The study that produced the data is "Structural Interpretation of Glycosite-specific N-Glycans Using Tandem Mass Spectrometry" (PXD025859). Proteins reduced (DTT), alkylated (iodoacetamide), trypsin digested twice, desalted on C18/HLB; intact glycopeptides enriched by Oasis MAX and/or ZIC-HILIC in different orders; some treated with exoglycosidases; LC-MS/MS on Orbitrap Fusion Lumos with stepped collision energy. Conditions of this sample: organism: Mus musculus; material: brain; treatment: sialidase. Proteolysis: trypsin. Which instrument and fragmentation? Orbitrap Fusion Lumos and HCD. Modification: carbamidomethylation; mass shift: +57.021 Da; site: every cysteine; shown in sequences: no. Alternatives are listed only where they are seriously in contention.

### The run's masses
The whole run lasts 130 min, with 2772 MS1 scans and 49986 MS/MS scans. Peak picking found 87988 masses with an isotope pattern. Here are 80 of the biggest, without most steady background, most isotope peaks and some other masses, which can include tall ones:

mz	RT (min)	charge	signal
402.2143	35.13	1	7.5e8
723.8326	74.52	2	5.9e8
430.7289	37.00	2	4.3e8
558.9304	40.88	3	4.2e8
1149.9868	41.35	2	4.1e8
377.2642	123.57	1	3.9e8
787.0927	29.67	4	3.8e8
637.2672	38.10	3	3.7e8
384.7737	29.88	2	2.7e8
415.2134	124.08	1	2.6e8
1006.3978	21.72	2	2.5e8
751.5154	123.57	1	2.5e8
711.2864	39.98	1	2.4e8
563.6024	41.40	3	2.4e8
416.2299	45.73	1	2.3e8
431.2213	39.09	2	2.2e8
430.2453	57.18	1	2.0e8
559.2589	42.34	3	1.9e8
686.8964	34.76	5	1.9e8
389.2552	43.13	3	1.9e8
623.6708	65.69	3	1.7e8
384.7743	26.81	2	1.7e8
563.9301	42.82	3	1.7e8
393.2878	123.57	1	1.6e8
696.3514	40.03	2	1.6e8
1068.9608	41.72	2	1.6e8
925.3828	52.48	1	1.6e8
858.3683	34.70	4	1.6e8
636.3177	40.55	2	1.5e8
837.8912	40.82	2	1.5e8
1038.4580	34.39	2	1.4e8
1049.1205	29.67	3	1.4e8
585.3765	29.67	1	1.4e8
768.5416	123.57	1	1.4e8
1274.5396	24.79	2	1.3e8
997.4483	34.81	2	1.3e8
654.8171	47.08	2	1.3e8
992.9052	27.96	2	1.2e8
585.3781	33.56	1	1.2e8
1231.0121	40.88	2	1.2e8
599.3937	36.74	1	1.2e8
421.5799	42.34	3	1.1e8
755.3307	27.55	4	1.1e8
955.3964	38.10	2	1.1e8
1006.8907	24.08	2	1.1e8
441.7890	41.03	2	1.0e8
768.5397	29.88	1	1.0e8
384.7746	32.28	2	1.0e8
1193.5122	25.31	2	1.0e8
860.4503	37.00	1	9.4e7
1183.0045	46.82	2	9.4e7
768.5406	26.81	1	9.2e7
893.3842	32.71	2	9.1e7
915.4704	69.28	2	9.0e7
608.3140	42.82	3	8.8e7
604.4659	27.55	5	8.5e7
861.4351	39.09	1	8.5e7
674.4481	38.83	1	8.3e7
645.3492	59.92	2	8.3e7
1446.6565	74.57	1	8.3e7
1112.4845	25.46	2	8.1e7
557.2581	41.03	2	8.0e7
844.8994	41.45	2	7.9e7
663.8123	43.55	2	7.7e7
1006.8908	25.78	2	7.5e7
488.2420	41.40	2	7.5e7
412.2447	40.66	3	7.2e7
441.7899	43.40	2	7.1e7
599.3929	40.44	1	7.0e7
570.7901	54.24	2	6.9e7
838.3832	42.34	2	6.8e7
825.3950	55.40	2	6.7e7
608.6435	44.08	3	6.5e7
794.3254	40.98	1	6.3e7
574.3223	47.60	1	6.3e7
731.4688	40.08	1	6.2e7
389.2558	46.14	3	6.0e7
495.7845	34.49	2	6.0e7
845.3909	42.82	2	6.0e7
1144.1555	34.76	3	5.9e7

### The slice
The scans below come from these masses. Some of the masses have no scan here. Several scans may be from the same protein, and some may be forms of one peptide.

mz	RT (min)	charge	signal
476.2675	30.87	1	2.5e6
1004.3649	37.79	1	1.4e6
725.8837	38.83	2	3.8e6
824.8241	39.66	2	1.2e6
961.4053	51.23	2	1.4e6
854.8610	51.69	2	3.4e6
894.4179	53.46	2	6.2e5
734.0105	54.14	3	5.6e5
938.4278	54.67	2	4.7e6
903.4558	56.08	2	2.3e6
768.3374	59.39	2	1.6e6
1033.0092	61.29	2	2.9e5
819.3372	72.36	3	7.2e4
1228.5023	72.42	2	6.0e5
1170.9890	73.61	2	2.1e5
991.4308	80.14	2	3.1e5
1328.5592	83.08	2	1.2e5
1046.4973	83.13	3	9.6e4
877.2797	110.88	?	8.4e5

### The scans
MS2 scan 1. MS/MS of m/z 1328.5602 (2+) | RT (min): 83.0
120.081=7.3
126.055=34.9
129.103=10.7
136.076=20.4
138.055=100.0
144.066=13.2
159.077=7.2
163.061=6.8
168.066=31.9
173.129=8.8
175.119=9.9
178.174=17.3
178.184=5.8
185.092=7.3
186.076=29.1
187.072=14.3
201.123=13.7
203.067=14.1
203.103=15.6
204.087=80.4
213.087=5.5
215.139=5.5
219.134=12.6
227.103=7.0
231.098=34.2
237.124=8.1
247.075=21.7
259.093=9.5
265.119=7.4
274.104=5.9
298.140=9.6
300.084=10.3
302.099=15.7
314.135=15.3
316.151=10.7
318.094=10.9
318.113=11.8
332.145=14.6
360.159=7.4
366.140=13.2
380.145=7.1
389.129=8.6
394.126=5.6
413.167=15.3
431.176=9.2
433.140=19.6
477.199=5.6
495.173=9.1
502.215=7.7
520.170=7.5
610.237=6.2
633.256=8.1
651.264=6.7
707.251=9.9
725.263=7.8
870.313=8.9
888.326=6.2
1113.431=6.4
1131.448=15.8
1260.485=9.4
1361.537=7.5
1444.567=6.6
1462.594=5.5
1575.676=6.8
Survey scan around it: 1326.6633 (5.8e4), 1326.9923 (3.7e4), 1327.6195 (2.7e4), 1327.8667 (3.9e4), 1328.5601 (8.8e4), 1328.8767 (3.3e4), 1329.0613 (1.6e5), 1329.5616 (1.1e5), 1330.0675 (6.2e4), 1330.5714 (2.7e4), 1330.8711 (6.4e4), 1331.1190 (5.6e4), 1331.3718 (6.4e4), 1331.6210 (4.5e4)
Likeliest peptide: TETYDDYKDETTIDDSIMDADSL
Assignment confidence: 99%
Protein: Microtubule-associated protein 2 (Map2, P20357)
Marked peaks: 219.134 = y2, 651.264 = y6, 231.098 = b2, 332.145 = b3, 610.237 = b5, 725.263 = b6, 888.326 = b7, 1131.448 = b9, 1260.485 = b10, 1361.537 = b11, 1462.594 = b12, 1575.676 = b13, 201.123 = y2-H2O, 316.151 = y3-H2O, 502.215 = y5-H2O, 633.256 = y6-H2O, 213.087 = b2-H2O, 314.135 = b3-H2O, 477.199 = b4-H2O, 707.251 = b6-H2O, 870.313 = b7-H2O, 1113.431 = b9-H2O, 1444.567 = b12-H2O, 203.103 = a2, 274.104 = int. ADS, 300.084 = int. DDS-H2O, 302.099 = int. DAD, 318.094 = int. DDS, 318.113 = int. MDA, 360.159 = int. IMD, 380.145 = int. TYD, 389.129 = int. DADS, 394.126 = int. YDD, 431.176 = int. IDDS, 433.140 = int. MDAD, 495.173 = int. TYDD, 136.076 = immonium Y

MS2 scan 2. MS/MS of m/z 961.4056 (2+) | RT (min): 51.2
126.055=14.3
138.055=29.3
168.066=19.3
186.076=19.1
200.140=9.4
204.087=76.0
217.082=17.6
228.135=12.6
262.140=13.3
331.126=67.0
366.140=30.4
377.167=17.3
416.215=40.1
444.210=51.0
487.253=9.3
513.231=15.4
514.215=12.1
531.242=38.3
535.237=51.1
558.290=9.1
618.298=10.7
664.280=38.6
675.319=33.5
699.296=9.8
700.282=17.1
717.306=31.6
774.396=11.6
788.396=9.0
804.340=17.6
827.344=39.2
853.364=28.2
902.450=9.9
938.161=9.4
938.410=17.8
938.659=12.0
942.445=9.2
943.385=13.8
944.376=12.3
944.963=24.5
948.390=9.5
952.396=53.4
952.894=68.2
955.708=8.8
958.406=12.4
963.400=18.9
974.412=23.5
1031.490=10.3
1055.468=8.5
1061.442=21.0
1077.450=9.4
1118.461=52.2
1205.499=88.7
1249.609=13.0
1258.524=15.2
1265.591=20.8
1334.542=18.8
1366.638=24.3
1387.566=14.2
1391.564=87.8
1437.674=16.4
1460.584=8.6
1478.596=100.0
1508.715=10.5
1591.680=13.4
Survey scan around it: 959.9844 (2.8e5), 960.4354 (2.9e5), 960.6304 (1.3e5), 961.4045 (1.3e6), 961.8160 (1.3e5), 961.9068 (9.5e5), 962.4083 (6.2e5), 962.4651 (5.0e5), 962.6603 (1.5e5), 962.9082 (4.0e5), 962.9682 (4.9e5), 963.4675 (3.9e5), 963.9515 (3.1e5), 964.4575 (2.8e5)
Likeliest peptide: SENLSGESGSFYEGTDDK
Assignment confidence: 99%
Protein: Microtubule-associated protein 2 (Map2, P20357)
Marked peaks: 262.140 = y2, 377.167 = y3, 535.237 = y5, 664.280 = y6, 827.344 = y7, 974.412 = y8, 1061.442 = y9, 1118.461 = y10, 1205.499 = y11, 1334.542 = y12, 1391.564 = y13, 1478.596 = y14, 1591.680 = y15, 853.364 = y16++, 217.082 = b2, 331.126 = b3, 444.210 = b4, 531.242 = b5, 717.306 = b7, 804.340 = b8, 948.390 = b10, 1258.524 = b12, 1387.566 = b13, 1460.584 = y14-H2O, 513.231 = b5-H2O, 514.215 = b5-NH3, 699.296 = b7-H2O, 700.282 = b7-NH3, 1077.450 = b11-H2O, 416.215 = a4, 952.396 = parent-H2O++, 952.894 = parent-NH3++, 200.140 = int. NL-CO, 228.135 = int. NL

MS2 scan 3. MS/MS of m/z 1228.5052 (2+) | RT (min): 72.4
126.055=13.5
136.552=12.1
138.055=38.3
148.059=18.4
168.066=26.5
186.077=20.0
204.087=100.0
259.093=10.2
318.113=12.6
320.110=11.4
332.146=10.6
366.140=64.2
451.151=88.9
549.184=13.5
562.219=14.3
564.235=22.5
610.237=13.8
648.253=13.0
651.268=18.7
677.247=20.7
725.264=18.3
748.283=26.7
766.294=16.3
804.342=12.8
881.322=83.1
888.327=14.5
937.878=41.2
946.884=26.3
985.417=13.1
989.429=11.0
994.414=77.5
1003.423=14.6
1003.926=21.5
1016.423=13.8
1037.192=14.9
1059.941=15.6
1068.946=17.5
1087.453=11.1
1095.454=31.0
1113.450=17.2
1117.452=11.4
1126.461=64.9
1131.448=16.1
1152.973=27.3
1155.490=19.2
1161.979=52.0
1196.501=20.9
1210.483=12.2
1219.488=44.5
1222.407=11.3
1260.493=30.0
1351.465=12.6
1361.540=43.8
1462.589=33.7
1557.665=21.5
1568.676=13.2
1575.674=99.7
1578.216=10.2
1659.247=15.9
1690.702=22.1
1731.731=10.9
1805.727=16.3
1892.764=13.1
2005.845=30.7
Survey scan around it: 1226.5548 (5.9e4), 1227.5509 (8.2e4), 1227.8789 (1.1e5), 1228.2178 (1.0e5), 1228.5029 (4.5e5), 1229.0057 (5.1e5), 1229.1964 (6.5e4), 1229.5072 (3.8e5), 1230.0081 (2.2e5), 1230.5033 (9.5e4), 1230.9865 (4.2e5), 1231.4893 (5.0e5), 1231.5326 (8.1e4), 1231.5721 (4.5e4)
Relative to scan 1, this peptide measures about 200.11 Da lighter. Shared peaks include that scan's b5, b6, b7, b9, b10, b11, b12 and b13. Moved by the same mass: that scan's y6 to 451.151 (y4 here).
Likeliest peptide: TETYDDYKDETTIDDSIMDAD
Assignment confidence: 99%
Protein: Microtubule-associated protein 2 (Map2, P20357)
Marked peaks: 320.110 = y3, 451.151 = y4, 564.235 = y5, 651.268 = y6, 766.294 = y7, 881.322 = y8, 994.414 = y9, 1095.454 = y10, 1196.501 = y11, 1568.676 = y14, 1731.731 = y15, 1113.450 = y19++, 332.146 = b3, 610.237 = b5, 725.264 = b6, 888.327 = b7, 1016.423 = b8, 1131.448 = b9, 1260.493 = b10, 1361.540 = b11, 1462.589 = b12, 1575.674 = b13, 1690.702 = b14, 1805.727 = b15, 1892.764 = b16, 946.884 = b16++, 2005.845 = b17, 1003.423 = b17++, 1068.946 = b18++, 1126.461 = b19++, 1161.979 = b20++, 748.283 = y7-H2O, 1557.665 = b13-H2O, 937.878 = b16-H2O++, 1059.941 = b18-H2O++, 1117.452 = b19-H2O++, 1152.973 = b20-H2O++, 1219.488 = parent-H2O++, 318.113 = int. MDA, 1003.926 = b17++ M+1

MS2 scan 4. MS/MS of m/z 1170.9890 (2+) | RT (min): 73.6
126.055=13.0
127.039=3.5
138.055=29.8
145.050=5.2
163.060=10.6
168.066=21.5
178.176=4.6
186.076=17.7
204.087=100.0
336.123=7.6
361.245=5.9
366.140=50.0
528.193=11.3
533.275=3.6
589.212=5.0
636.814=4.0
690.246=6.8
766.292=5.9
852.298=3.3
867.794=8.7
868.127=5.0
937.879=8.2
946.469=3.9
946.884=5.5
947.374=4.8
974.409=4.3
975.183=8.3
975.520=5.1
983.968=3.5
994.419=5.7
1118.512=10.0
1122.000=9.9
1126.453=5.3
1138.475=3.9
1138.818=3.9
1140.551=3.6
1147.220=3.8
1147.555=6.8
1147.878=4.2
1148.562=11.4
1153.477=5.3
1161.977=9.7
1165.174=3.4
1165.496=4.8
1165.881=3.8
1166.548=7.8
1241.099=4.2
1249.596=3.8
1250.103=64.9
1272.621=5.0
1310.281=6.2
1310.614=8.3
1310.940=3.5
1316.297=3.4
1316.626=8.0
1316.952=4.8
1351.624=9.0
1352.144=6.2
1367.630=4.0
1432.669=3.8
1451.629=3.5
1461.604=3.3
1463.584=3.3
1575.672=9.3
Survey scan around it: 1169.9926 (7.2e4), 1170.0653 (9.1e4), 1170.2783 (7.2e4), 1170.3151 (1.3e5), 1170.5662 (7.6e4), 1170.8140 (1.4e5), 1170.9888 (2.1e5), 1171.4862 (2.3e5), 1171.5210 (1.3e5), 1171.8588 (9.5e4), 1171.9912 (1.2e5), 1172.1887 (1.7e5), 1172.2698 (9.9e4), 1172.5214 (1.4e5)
Against scan 3, this peptide measures about 115.03 Da lighter. Recurring here: that scan's b13, b16++ and b19++. Moved by the same mass: scan 3's y4 to 336.123 (y3 here), y8 to 766.292 (y7 here).
Likeliest peptide: TETYDDYKDETTIDDSIMDA
Assignment confidence: 55%
Protein: Microtubule-associated protein 2 (Map2, P20357), if the peptide is right
Marked peaks: 336.123 = y3, 766.292 = y7, 1575.672 = b13, 946.884 = b16++, 1126.453 = b19++, 937.879 = b16-H2O++, 994.419 = b17-H2O++, 1161.977 = parent-H2O++

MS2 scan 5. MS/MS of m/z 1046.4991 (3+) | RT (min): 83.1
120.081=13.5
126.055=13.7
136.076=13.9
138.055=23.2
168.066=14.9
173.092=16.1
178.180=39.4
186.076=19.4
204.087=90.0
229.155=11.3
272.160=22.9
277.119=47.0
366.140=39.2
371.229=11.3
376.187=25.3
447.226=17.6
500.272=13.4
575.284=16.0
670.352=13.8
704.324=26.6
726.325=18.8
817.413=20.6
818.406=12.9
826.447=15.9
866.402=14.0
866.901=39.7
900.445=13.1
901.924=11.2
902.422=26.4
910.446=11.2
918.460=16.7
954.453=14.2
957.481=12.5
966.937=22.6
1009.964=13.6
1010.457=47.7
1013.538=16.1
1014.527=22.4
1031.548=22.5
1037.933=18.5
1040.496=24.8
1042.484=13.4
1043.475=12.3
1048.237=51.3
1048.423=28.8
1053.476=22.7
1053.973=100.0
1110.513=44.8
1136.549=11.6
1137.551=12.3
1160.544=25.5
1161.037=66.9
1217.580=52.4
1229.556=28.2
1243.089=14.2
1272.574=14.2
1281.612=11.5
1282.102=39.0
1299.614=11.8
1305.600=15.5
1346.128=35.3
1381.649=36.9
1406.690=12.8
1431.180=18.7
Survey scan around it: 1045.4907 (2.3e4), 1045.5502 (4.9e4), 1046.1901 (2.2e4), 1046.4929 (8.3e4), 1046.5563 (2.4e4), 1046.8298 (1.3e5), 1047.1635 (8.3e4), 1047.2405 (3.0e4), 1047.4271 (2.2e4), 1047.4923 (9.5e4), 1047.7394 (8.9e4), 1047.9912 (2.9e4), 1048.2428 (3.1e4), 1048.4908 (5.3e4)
Likeliest peptide: FEVAQELTLSSEAPQ[+0.9840]EADSFMGVESGHIK
Assignment confidence: 85%
Protein: Microtubule-associated protein 2 (Map2, P20357)
Marked peaks: 670.352 = y6, 826.447 = y8, 957.481 = y9, 866.901 = y16++, 902.422 = y17++, 966.937 = y18++, 1010.457 = y19++, 1053.973 = y20++, 1110.513 = y21++, 1161.037 = y22++, 1217.580 = y23++, 1282.102 = y24++, 1346.128 = y25++, 1381.649 = y26++, 1431.180 = y27++, 954.453 = y27+++, 277.119 = b2, 376.187 = b3, 447.226 = b4, 575.284 = b5, 704.324 = b6, 817.413 = b7, 918.460 = b8, 1031.548 = b9, 900.445 = b8-H2O, 1013.538 = b9-H2O, 1014.527 = b9-NH3, 1040.496 = parent-H2O+++, 120.081 = immonium F

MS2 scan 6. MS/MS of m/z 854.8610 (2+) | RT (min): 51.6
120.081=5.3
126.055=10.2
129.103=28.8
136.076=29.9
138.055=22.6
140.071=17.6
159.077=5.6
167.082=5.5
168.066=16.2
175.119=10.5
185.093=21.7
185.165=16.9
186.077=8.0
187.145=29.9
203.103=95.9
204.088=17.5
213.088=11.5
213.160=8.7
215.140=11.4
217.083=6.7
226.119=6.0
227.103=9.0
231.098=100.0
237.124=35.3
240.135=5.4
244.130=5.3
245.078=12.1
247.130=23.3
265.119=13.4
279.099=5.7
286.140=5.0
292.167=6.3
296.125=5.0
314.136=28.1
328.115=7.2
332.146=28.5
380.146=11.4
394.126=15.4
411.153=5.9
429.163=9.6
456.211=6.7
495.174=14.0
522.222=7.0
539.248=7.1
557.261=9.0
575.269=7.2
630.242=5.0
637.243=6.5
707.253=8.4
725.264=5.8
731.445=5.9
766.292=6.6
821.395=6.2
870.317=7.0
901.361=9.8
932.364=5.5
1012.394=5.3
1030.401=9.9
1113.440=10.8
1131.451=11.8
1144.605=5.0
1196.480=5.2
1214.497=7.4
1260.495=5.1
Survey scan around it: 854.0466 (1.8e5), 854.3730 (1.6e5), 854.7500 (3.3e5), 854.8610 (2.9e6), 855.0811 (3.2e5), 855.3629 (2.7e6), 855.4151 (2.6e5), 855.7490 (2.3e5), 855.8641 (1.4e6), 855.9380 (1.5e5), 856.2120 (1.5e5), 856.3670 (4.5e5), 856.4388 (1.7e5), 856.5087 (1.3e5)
Compared with scan 3, this peptide measures about 747.29 Da lighter. Shared peaks include scan 3's b3, b6, b9 and b10. Shifted by that mass: scan 3's y9 to 247.130 (y2 here), y14 to 821.395 (y7 here).
Likeliest peptide: TETYDDYKDETTID
Assignment confidence: 99%
Protein: Microtubule-associated protein 2 (Map2, P20357)
Marked peaks: 247.130 = y2, 821.395 = y7, 231.098 = b2, 332.146 = b3, 725.264 = b6, 1131.451 = b9, 1260.495 = b10, 213.088 = b2-H2O, 314.136 = b3-H2O, 707.253 = b6-H2O, 870.317 = b7-H2O, 1113.440 = b9-H2O, 203.103 = a2, 187.145 = int. TI-CO, 215.140 = int. TI, 217.083 = int. DE-CO, 237.124 = int. TY-CO, 244.130 = int. KD, 245.078 = int. DE, 265.119 = int. TY, 279.099 = int. YD, 292.167 = int. YK, 380.146 = int. TYD, 394.126 = int. YDD, 495.174 = int. TYDD, 522.222 = int. DDYK, 136.076 = immonium Y

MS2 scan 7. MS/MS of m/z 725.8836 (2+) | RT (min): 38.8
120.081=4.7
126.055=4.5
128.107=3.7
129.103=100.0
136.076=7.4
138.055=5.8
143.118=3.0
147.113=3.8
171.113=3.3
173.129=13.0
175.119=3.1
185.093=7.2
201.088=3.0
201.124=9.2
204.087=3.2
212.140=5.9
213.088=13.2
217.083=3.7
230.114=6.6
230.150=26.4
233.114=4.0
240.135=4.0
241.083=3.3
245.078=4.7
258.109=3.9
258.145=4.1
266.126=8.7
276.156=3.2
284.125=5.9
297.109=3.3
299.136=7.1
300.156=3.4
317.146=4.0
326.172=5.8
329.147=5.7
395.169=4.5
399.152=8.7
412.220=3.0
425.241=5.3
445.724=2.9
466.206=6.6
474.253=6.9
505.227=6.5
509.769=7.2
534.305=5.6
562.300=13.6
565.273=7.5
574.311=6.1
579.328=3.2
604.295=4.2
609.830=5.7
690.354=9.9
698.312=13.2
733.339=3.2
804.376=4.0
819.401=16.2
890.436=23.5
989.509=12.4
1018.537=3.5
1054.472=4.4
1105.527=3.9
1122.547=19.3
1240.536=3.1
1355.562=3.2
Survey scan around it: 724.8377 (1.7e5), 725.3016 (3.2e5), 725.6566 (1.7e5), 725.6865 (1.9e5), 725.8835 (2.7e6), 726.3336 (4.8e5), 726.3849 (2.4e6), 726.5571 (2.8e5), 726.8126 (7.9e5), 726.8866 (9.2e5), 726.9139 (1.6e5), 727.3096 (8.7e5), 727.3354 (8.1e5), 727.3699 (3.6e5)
Likeliest peptide: VTKPDLVHQEAVD
Assignment confidence: 65%
Protein: Microtubule-associated protein 2 (Map2, P20357), if the peptide is right
Marked peaks: 233.114 = y2, 698.312 = y6, 1122.547 = y10, 201.124 = b2, 574.311 = b10++, 609.830 = b11++, 1105.527 = y10-NH3, 173.129 = a2

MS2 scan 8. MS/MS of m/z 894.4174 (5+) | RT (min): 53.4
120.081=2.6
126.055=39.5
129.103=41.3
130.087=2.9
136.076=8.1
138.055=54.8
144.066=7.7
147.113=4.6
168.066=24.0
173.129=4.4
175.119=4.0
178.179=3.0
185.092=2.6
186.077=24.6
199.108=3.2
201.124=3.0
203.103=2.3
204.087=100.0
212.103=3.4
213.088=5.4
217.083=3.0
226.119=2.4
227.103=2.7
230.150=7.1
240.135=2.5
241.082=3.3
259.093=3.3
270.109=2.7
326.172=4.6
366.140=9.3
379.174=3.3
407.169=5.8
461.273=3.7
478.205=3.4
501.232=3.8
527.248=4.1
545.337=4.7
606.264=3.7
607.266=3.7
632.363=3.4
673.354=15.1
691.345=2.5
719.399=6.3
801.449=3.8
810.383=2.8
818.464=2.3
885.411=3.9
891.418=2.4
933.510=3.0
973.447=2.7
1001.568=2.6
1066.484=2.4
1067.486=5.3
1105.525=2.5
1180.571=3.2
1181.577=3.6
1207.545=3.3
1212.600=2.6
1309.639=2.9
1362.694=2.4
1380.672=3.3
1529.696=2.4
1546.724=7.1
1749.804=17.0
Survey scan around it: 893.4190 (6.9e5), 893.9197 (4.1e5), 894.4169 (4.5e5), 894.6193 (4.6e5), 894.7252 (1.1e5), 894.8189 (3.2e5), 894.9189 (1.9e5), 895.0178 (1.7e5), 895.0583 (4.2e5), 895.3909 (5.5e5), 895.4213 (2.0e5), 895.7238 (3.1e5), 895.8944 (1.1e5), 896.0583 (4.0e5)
Likeliest peptide: VTKPDLVHQEAVDKEES[+79.9663]YESSGEHESLTMESLKPDEGKK selected as M+2
Assignment confidence: 15%
Other candidates: VTKPDLVHQEAVDKEESYES[+79.9663]SGEHESLTMESLKPDEGKK selected as M+2, probability 15%; VTKPDLVHQEAVDKEESYESSGEHES[+79.9663]LTMESLKPDEGKK selected as M+2, probability 10%; VTKPDLVHQEAVDKEESYESS[+79.9663]GEHESLTMESLKPDEGKK selected as M+2, probability 10%
Protein: Microtubule-associated protein 2 (Map2, P20357), if the peptide is right
Marked peaks (best match): 147.113 = y1, 461.273 = y4, 673.354 = y6, 801.449 = y7, 1001.568 = y9, 1362.694 = y12, 201.124 = b2, 129.103 = y1-H2O, 130.087 = y1-NH3, 1066.484 = b18-NH3++, 173.129 = a2, 136.076 = immonium Y

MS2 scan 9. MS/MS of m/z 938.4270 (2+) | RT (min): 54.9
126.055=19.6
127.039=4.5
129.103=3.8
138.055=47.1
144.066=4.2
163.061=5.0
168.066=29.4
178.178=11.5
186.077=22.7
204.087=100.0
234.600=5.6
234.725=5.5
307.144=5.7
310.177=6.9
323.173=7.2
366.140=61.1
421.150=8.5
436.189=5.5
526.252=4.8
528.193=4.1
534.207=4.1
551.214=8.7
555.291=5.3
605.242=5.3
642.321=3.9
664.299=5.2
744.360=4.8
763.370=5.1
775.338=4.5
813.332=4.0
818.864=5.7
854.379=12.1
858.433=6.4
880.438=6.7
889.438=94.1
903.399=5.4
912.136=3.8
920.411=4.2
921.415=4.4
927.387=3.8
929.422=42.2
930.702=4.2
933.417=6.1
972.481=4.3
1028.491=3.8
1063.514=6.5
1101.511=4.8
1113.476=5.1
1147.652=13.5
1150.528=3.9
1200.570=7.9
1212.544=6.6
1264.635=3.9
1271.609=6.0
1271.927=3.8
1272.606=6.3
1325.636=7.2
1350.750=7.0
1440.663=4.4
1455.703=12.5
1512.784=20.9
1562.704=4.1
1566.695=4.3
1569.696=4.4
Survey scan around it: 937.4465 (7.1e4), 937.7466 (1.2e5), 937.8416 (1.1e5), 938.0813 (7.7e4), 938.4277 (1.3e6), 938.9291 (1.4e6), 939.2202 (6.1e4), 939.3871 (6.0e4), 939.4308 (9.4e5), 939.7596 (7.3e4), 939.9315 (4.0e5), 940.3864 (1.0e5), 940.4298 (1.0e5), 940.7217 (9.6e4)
Likeliest peptide: APAT[+79.9663]PEKEEVAFSEYK
Assignment confidence: 75%
Protein: Microtubule-associated protein 2 (Map2, P20357), if the peptide is right
Marked peaks: 310.177 = y2, 526.252 = y4, 744.360 = y6, 972.481 = y8, 1101.511 = y9, 1455.703 = y12, 818.864 = y13++, 854.379 = y14++, 421.150 = b4, 775.338 = b7, 1566.695 = b14, 129.103 = y1-H2O, 323.173 = b4-H3PO4, 889.438 = parent-H3PO4++, 929.422 = parent-H2O++

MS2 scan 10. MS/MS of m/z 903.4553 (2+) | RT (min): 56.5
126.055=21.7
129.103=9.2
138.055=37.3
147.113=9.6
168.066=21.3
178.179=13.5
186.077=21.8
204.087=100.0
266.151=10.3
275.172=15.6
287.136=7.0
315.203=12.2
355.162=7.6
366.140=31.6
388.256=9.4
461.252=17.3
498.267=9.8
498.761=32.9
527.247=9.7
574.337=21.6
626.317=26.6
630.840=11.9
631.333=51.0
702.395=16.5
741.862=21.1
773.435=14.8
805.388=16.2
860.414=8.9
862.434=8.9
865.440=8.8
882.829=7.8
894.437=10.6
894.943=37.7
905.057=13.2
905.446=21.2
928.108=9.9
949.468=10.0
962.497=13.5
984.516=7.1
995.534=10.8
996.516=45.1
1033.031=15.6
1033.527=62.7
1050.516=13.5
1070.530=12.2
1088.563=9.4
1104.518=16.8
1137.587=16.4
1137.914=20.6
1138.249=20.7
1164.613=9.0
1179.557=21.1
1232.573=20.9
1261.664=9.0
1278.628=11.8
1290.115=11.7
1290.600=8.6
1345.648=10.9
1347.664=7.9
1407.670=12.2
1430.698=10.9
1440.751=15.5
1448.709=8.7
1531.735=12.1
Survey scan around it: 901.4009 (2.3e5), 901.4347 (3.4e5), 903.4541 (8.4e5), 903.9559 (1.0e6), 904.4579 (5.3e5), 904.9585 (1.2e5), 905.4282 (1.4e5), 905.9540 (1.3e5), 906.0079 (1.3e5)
Likeliest peptide: GQTIQVETSSESPFPAK
Assignment confidence: 90%
Protein: Microtubule-associated protein 2 (Map2, P20357)
Marked peaks: 147.113 = y1, 315.203 = y3, 862.434 = y8, 949.468 = y9, 1050.516 = y10, 1179.557 = y11, 1278.628 = y12, 287.136 = b3, 129.103 = y1-H2O, 894.943 = parent-NH3++

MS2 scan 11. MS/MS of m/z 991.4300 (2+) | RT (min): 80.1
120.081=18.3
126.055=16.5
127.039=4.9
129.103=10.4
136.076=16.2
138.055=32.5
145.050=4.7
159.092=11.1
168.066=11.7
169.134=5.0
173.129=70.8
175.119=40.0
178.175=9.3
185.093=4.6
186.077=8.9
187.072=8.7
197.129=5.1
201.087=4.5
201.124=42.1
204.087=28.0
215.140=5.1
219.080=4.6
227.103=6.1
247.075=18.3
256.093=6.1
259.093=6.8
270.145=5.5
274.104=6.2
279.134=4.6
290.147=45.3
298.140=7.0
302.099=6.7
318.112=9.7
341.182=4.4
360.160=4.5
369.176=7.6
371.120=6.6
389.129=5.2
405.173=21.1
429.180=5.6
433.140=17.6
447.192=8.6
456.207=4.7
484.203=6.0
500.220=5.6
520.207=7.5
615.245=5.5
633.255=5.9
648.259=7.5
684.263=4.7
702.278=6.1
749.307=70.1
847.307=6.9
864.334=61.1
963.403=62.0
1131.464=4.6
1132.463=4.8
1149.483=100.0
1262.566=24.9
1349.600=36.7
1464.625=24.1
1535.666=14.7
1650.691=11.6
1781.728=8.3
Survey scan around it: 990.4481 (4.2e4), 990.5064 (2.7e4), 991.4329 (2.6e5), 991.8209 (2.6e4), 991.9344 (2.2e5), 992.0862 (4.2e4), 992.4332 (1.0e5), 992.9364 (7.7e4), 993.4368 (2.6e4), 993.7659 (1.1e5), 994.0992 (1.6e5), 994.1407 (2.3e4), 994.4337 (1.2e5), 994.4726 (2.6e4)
Likeliest peptide: SIMDADSLWVDTQDDDR
Assignment confidence: 99%
Protein: Microtubule-associated protein 2 (Map2, P20357)
Marked peaks: 175.119 = y1, 290.147 = y2, 405.173 = y3, 648.259 = y5, 749.307 = y6, 864.334 = y7, 963.403 = y8, 1149.483 = y9, 1262.566 = y10, 1349.600 = y11, 1464.625 = y12, 1535.666 = y13, 1650.691 = y14, 1781.728 = y15, 201.124 = b2, 447.192 = b4, 633.255 = b6, 847.307 = y7-NH3, 1131.464 = y9-H2O, 1132.463 = y9-NH3, 429.180 = b4-H2O, 500.220 = b5-H2O, 615.245 = b6-H2O, 702.278 = b7-H2O, 173.129 = a2, 187.072 = int. DA, 219.080 = int. MD-CO, 247.075 = int. MD, 256.093 = int. ADS-H2O, 274.104 = int. ADS, 302.099 = int. DAD, 318.112 = int. MDA, 360.160 = int. IMD, 389.129 = int. DADS, 433.140 = int. MDAD, 159.092 = immonium W

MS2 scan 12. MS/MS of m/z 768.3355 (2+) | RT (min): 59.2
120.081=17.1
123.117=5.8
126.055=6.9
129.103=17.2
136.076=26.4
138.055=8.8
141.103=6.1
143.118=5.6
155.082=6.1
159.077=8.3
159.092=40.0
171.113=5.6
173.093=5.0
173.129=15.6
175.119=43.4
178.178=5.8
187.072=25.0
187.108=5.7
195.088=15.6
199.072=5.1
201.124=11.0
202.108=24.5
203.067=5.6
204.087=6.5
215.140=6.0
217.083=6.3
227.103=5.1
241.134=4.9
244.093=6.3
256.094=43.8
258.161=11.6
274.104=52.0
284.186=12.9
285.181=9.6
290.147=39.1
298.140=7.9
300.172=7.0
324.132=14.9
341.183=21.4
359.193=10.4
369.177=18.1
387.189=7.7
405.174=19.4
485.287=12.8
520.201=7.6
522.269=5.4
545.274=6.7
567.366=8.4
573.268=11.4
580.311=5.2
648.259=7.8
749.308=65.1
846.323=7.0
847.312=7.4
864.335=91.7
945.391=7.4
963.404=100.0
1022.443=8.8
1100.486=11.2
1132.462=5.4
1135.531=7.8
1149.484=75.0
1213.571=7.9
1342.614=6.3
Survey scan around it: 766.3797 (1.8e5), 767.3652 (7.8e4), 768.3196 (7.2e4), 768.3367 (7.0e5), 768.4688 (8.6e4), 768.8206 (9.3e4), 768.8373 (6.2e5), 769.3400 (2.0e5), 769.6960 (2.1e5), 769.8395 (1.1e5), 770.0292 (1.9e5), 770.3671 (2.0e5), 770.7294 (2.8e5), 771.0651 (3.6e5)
Against scan 11, the neutral mass is about 446.19 Da lighter. Recurring here: scan 11's y1, y2, y3, y5, y6, y7, y8 and y9. Shifted by that mass: scan 11's b6 to 187.072 (b2 here).
Likeliest peptide: ADSLWVDTQDDDR
Assignment confidence: 99%
Protein: Microtubule-associated protein 2 (Map2, P20357)
Marked peaks: 175.119 = y1, 290.147 = y2, 405.174 = y3, 520.201 = y4, 648.259 = y5, 749.308 = y6, 864.335 = y7, 963.404 = y8, 1149.484 = y9, 187.072 = b2, 274.104 = b3, 387.189 = b4, 573.268 = b5, 846.323 = y7-H2O, 847.312 = y7-NH3, 945.391 = y8-H2O, 1132.462 = y9-NH3, 256.094 = b3-H2O, 369.177 = b4-H2O, 159.077 = a2, 359.193 = a4, 545.274 = a5, 173.129 = int. SL-CO, 199.072 = int. DT-H2O, 201.124 = int. SL, 203.067 = int. DS, 217.083 = int. DT, 244.093 = int. QD, 300.172 = int. LW, 159.092 = immonium W

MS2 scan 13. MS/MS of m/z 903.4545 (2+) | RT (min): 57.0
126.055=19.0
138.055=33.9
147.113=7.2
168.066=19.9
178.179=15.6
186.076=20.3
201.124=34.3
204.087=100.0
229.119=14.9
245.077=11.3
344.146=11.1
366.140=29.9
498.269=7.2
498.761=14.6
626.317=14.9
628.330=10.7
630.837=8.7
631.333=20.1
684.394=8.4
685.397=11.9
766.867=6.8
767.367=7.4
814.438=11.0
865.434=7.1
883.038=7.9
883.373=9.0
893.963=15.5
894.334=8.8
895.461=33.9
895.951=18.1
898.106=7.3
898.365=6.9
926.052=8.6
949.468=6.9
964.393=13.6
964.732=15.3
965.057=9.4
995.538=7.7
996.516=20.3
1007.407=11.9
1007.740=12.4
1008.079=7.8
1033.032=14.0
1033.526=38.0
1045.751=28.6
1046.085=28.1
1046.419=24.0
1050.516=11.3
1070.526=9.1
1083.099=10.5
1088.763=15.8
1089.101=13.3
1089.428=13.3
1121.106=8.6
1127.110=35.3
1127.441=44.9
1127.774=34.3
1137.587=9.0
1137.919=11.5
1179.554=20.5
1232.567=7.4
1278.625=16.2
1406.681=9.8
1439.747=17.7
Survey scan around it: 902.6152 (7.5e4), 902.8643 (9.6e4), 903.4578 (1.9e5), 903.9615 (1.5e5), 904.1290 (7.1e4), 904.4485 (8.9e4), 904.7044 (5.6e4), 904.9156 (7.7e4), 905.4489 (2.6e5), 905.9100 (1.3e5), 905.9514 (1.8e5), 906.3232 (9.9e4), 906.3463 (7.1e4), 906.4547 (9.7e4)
Same precursor as scan 10. The peaks in common include that scan's y1, y9, y10, y11 and y12.
Likeliest peptide: GQTIQVETSSESPFPAK
Assignment confidence: 80%
Protein: Microtubule-associated protein 2 (Map2, P20357), if the peptide is right
Marked peaks: 147.113 = y1, 949.468 = y9, 1050.516 = y10, 1179.554 = y11, 1278.625 = y12, 1406.681 = y13, 201.124 = y2-NH3

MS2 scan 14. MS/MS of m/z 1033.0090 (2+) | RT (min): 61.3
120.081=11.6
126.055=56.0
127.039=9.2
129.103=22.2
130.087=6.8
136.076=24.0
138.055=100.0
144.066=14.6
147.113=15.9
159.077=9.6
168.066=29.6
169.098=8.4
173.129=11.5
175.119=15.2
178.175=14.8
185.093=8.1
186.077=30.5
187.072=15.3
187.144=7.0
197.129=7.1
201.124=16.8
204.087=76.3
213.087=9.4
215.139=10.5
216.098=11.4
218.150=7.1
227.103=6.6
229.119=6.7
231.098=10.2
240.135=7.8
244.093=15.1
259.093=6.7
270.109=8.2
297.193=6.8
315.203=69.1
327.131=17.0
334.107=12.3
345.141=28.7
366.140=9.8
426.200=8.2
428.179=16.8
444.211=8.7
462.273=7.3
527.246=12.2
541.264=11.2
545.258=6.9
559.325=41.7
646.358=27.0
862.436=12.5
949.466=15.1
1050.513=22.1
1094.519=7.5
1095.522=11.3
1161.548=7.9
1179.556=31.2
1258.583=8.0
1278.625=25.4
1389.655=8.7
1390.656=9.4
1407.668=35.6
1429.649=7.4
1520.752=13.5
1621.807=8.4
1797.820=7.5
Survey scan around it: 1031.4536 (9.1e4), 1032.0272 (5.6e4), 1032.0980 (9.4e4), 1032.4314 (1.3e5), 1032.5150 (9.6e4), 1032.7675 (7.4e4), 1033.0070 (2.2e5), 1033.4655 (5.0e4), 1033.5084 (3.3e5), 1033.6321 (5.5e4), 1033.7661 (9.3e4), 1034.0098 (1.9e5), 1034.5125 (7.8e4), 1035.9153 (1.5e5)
Against scan 10, the neutral mass is about 259.11 Da heavier. The peaks in common include that scan's y1, y3, y8, y9, y10, y11 and y12.
Likeliest peptide: VTGGQ[+0.9840]TIQ[+0.9840]VETSSESPFPAK
Assignment confidence: 98%
Protein: Microtubule-associated protein 2 (Map2, P20357)
Marked peaks: 147.113 = y1, 218.150 = y2, 315.203 = y3, 462.273 = y4, 559.325 = y5, 646.358 = y6, 862.436 = y8, 949.466 = y9, 1050.513 = y10, 1179.556 = y11, 1278.625 = y12, 1407.668 = y13, 1520.752 = y14, 1621.807 = y15, 201.124 = b2, 444.211 = b5, 545.258 = b6, 129.103 = y1-H2O, 130.087 = y1-NH3, 297.193 = y3-H2O, 1161.548 = y11-H2O, 1389.655 = y13-H2O, 240.135 = b3-H2O, 426.200 = b5-H2O, 527.246 = b6-H2O, 173.129 = a2, 216.098 = int. TGG, 244.093 = int. GGQ[+0.9840], 345.141 = int. TGGQ[+0.9840], 120.081 = immonium F, 1390.656 = y13-H2O M+1

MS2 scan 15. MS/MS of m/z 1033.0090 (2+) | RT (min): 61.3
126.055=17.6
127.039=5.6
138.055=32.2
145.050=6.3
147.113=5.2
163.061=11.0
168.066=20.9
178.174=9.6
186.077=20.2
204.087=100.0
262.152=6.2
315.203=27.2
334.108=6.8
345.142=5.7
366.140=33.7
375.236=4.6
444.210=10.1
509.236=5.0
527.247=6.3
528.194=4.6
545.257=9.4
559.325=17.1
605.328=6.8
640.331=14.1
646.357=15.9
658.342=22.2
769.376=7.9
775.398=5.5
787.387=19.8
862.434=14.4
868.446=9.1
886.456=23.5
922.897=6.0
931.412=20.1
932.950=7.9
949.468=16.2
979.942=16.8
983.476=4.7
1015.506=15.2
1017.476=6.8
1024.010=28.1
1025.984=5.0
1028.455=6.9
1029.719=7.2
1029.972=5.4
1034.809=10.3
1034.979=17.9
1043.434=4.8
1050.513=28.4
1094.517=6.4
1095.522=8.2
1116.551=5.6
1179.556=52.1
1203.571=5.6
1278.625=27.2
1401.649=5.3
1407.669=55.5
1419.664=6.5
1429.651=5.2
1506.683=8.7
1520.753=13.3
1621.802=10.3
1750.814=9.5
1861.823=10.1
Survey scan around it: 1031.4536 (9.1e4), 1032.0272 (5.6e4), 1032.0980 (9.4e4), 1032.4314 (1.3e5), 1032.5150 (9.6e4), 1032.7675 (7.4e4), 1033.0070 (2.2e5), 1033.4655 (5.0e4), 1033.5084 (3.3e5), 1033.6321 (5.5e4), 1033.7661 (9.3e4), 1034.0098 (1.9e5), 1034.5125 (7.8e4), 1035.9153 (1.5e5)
Same precursor as scan 14 and at about the same time. Recurring here: that scan's y8, y9, y10, y11, y12, y13, y14 and y15.
Likeliest peptide: VTGGQ[+0.9840]TIQ[+0.9840]VETSSESPFPAK
Assignment confidence: 95%
Protein: Microtubule-associated protein 2 (Map2, P20357)
Marked peaks: 147.113 = y1, 315.203 = y3, 559.325 = y5, 646.357 = y6, 775.398 = y7, 862.434 = y8, 949.468 = y9, 1050.513 = y10, 1179.556 = y11, 1278.625 = y12, 1407.669 = y13, 1520.753 = y14, 1621.802 = y15, 932.950 = y18++, 983.476 = y19++, 444.210 = b5, 545.257 = b6, 658.342 = b7, 787.387 = b8, 886.456 = b9, 1015.506 = b10, 1116.551 = b11, 1203.571 = b12, 1419.664 = b14, 1506.683 = b15, 1750.814 = b17, 527.247 = b6-H2O, 640.331 = b7-H2O, 769.376 = b8-H2O, 868.446 = b9-H2O, 1401.649 = b14-H2O, 345.142 = int. TGGQ[+0.9840]

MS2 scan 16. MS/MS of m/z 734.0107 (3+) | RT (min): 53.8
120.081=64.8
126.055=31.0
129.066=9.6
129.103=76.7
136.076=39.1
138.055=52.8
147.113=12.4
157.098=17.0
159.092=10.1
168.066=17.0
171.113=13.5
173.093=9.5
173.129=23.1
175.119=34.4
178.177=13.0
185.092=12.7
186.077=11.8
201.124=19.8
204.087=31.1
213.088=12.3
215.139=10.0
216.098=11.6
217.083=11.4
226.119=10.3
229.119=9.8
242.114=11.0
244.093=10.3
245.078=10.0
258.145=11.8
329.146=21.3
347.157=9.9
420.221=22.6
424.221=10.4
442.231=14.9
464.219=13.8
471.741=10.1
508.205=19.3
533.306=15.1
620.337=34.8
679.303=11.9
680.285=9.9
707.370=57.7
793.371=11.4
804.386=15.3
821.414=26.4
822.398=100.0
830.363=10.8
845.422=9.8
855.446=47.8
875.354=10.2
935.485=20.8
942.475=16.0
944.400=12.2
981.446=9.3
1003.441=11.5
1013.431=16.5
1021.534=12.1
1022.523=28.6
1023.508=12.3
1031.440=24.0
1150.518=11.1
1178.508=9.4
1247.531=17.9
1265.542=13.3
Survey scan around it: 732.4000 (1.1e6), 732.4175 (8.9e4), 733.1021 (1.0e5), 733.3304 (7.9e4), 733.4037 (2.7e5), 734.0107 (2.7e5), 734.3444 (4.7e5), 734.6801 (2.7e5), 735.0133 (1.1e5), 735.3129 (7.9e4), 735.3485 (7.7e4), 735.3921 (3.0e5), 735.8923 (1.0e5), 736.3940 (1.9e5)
Likeliest peptide: GVSGDREENSFSLN[+0.9840]SSISSAR
Assignment confidence: 98%
Protein: Microtubule-associated protein 2 (Map2, P20357)
Marked peaks: 175.119 = y1, 420.221 = y4, 533.306 = y5, 620.337 = y6, 707.370 = y7, 822.398 = y8, 935.485 = y9, 1022.523 = y10, 157.098 = b2, 830.363 = b8, 1031.440 = b10, 1178.508 = b11, 1265.542 = b12, 804.386 = y8-H2O, 226.119 = b3-H2O, 1013.431 = b10-H2O, 1247.531 = b12-H2O, 129.103 = a2, 1003.441 = a10, 1150.518 = a11, 173.129 = int. SL-CO, 201.124 = int. SL, 216.098 = int. EN-CO, 229.119 = int. LN[+0.9840], 244.093 = int. EN, 120.081 = immonium F

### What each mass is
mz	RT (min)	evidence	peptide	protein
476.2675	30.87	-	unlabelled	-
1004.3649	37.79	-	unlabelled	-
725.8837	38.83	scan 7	VTKPDLVHQEAVD (uncertain)	Map2, if the peptide is right
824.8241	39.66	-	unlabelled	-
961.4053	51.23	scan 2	SENLSGESGSFYEGTDDK	Map2
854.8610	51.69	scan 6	TETYDDYKDETTID	Map2
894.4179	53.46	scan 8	VTKPDLVHQEAVDKEES[+79.9663]YESSGEHESLTMESLKPDEGKK selected as M+2 (only a guess)	Map2, if the peptide is right
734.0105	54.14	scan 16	GVSGDREENSFSLN[+0.9840]SSISSAR	Map2
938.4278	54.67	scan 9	APAT[+79.9663]PEKEEVAFSEYK (uncertain)	Map2, if the peptide is right
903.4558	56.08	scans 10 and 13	GQTIQVETSSESPFPAK	Map2
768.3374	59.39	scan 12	ADSLWVDTQDDDR	Map2
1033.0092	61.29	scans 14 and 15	VTGGQ[+0.9840]TIQ[+0.9840]VETSSESPFPAK	Map2
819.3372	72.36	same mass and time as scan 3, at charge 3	TETYDDYKDETTIDDSIMDAD	Map2
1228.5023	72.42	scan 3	TETYDDYKDETTIDDSIMDAD	Map2
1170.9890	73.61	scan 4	TETYDDYKDETTIDDSIMDA (uncertain)	Map2, if the peptide is right
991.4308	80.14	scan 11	SIMDADSLWVDTQDDDR	Map2
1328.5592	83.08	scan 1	TETYDDYKDETTIDDSIMDADSL	Map2
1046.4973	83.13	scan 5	FEVAQELTLSSEAPQ[+0.9840]EADSFMGVESGHIK	Map2
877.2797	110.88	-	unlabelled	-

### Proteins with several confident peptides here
- Scans 1, 2, 3, 5, 6, 10, 11, 12, 14, 15 and 16: 10 peptides of Microtubule-associated protein 2 (Map2, P20357). These scans cover residues 776-795, 888-905, 1078-1106, 1371-1402 and 1558-1578 of its 1828 residues. Scans 4, 7, 8, 9 and 13 may belong here too.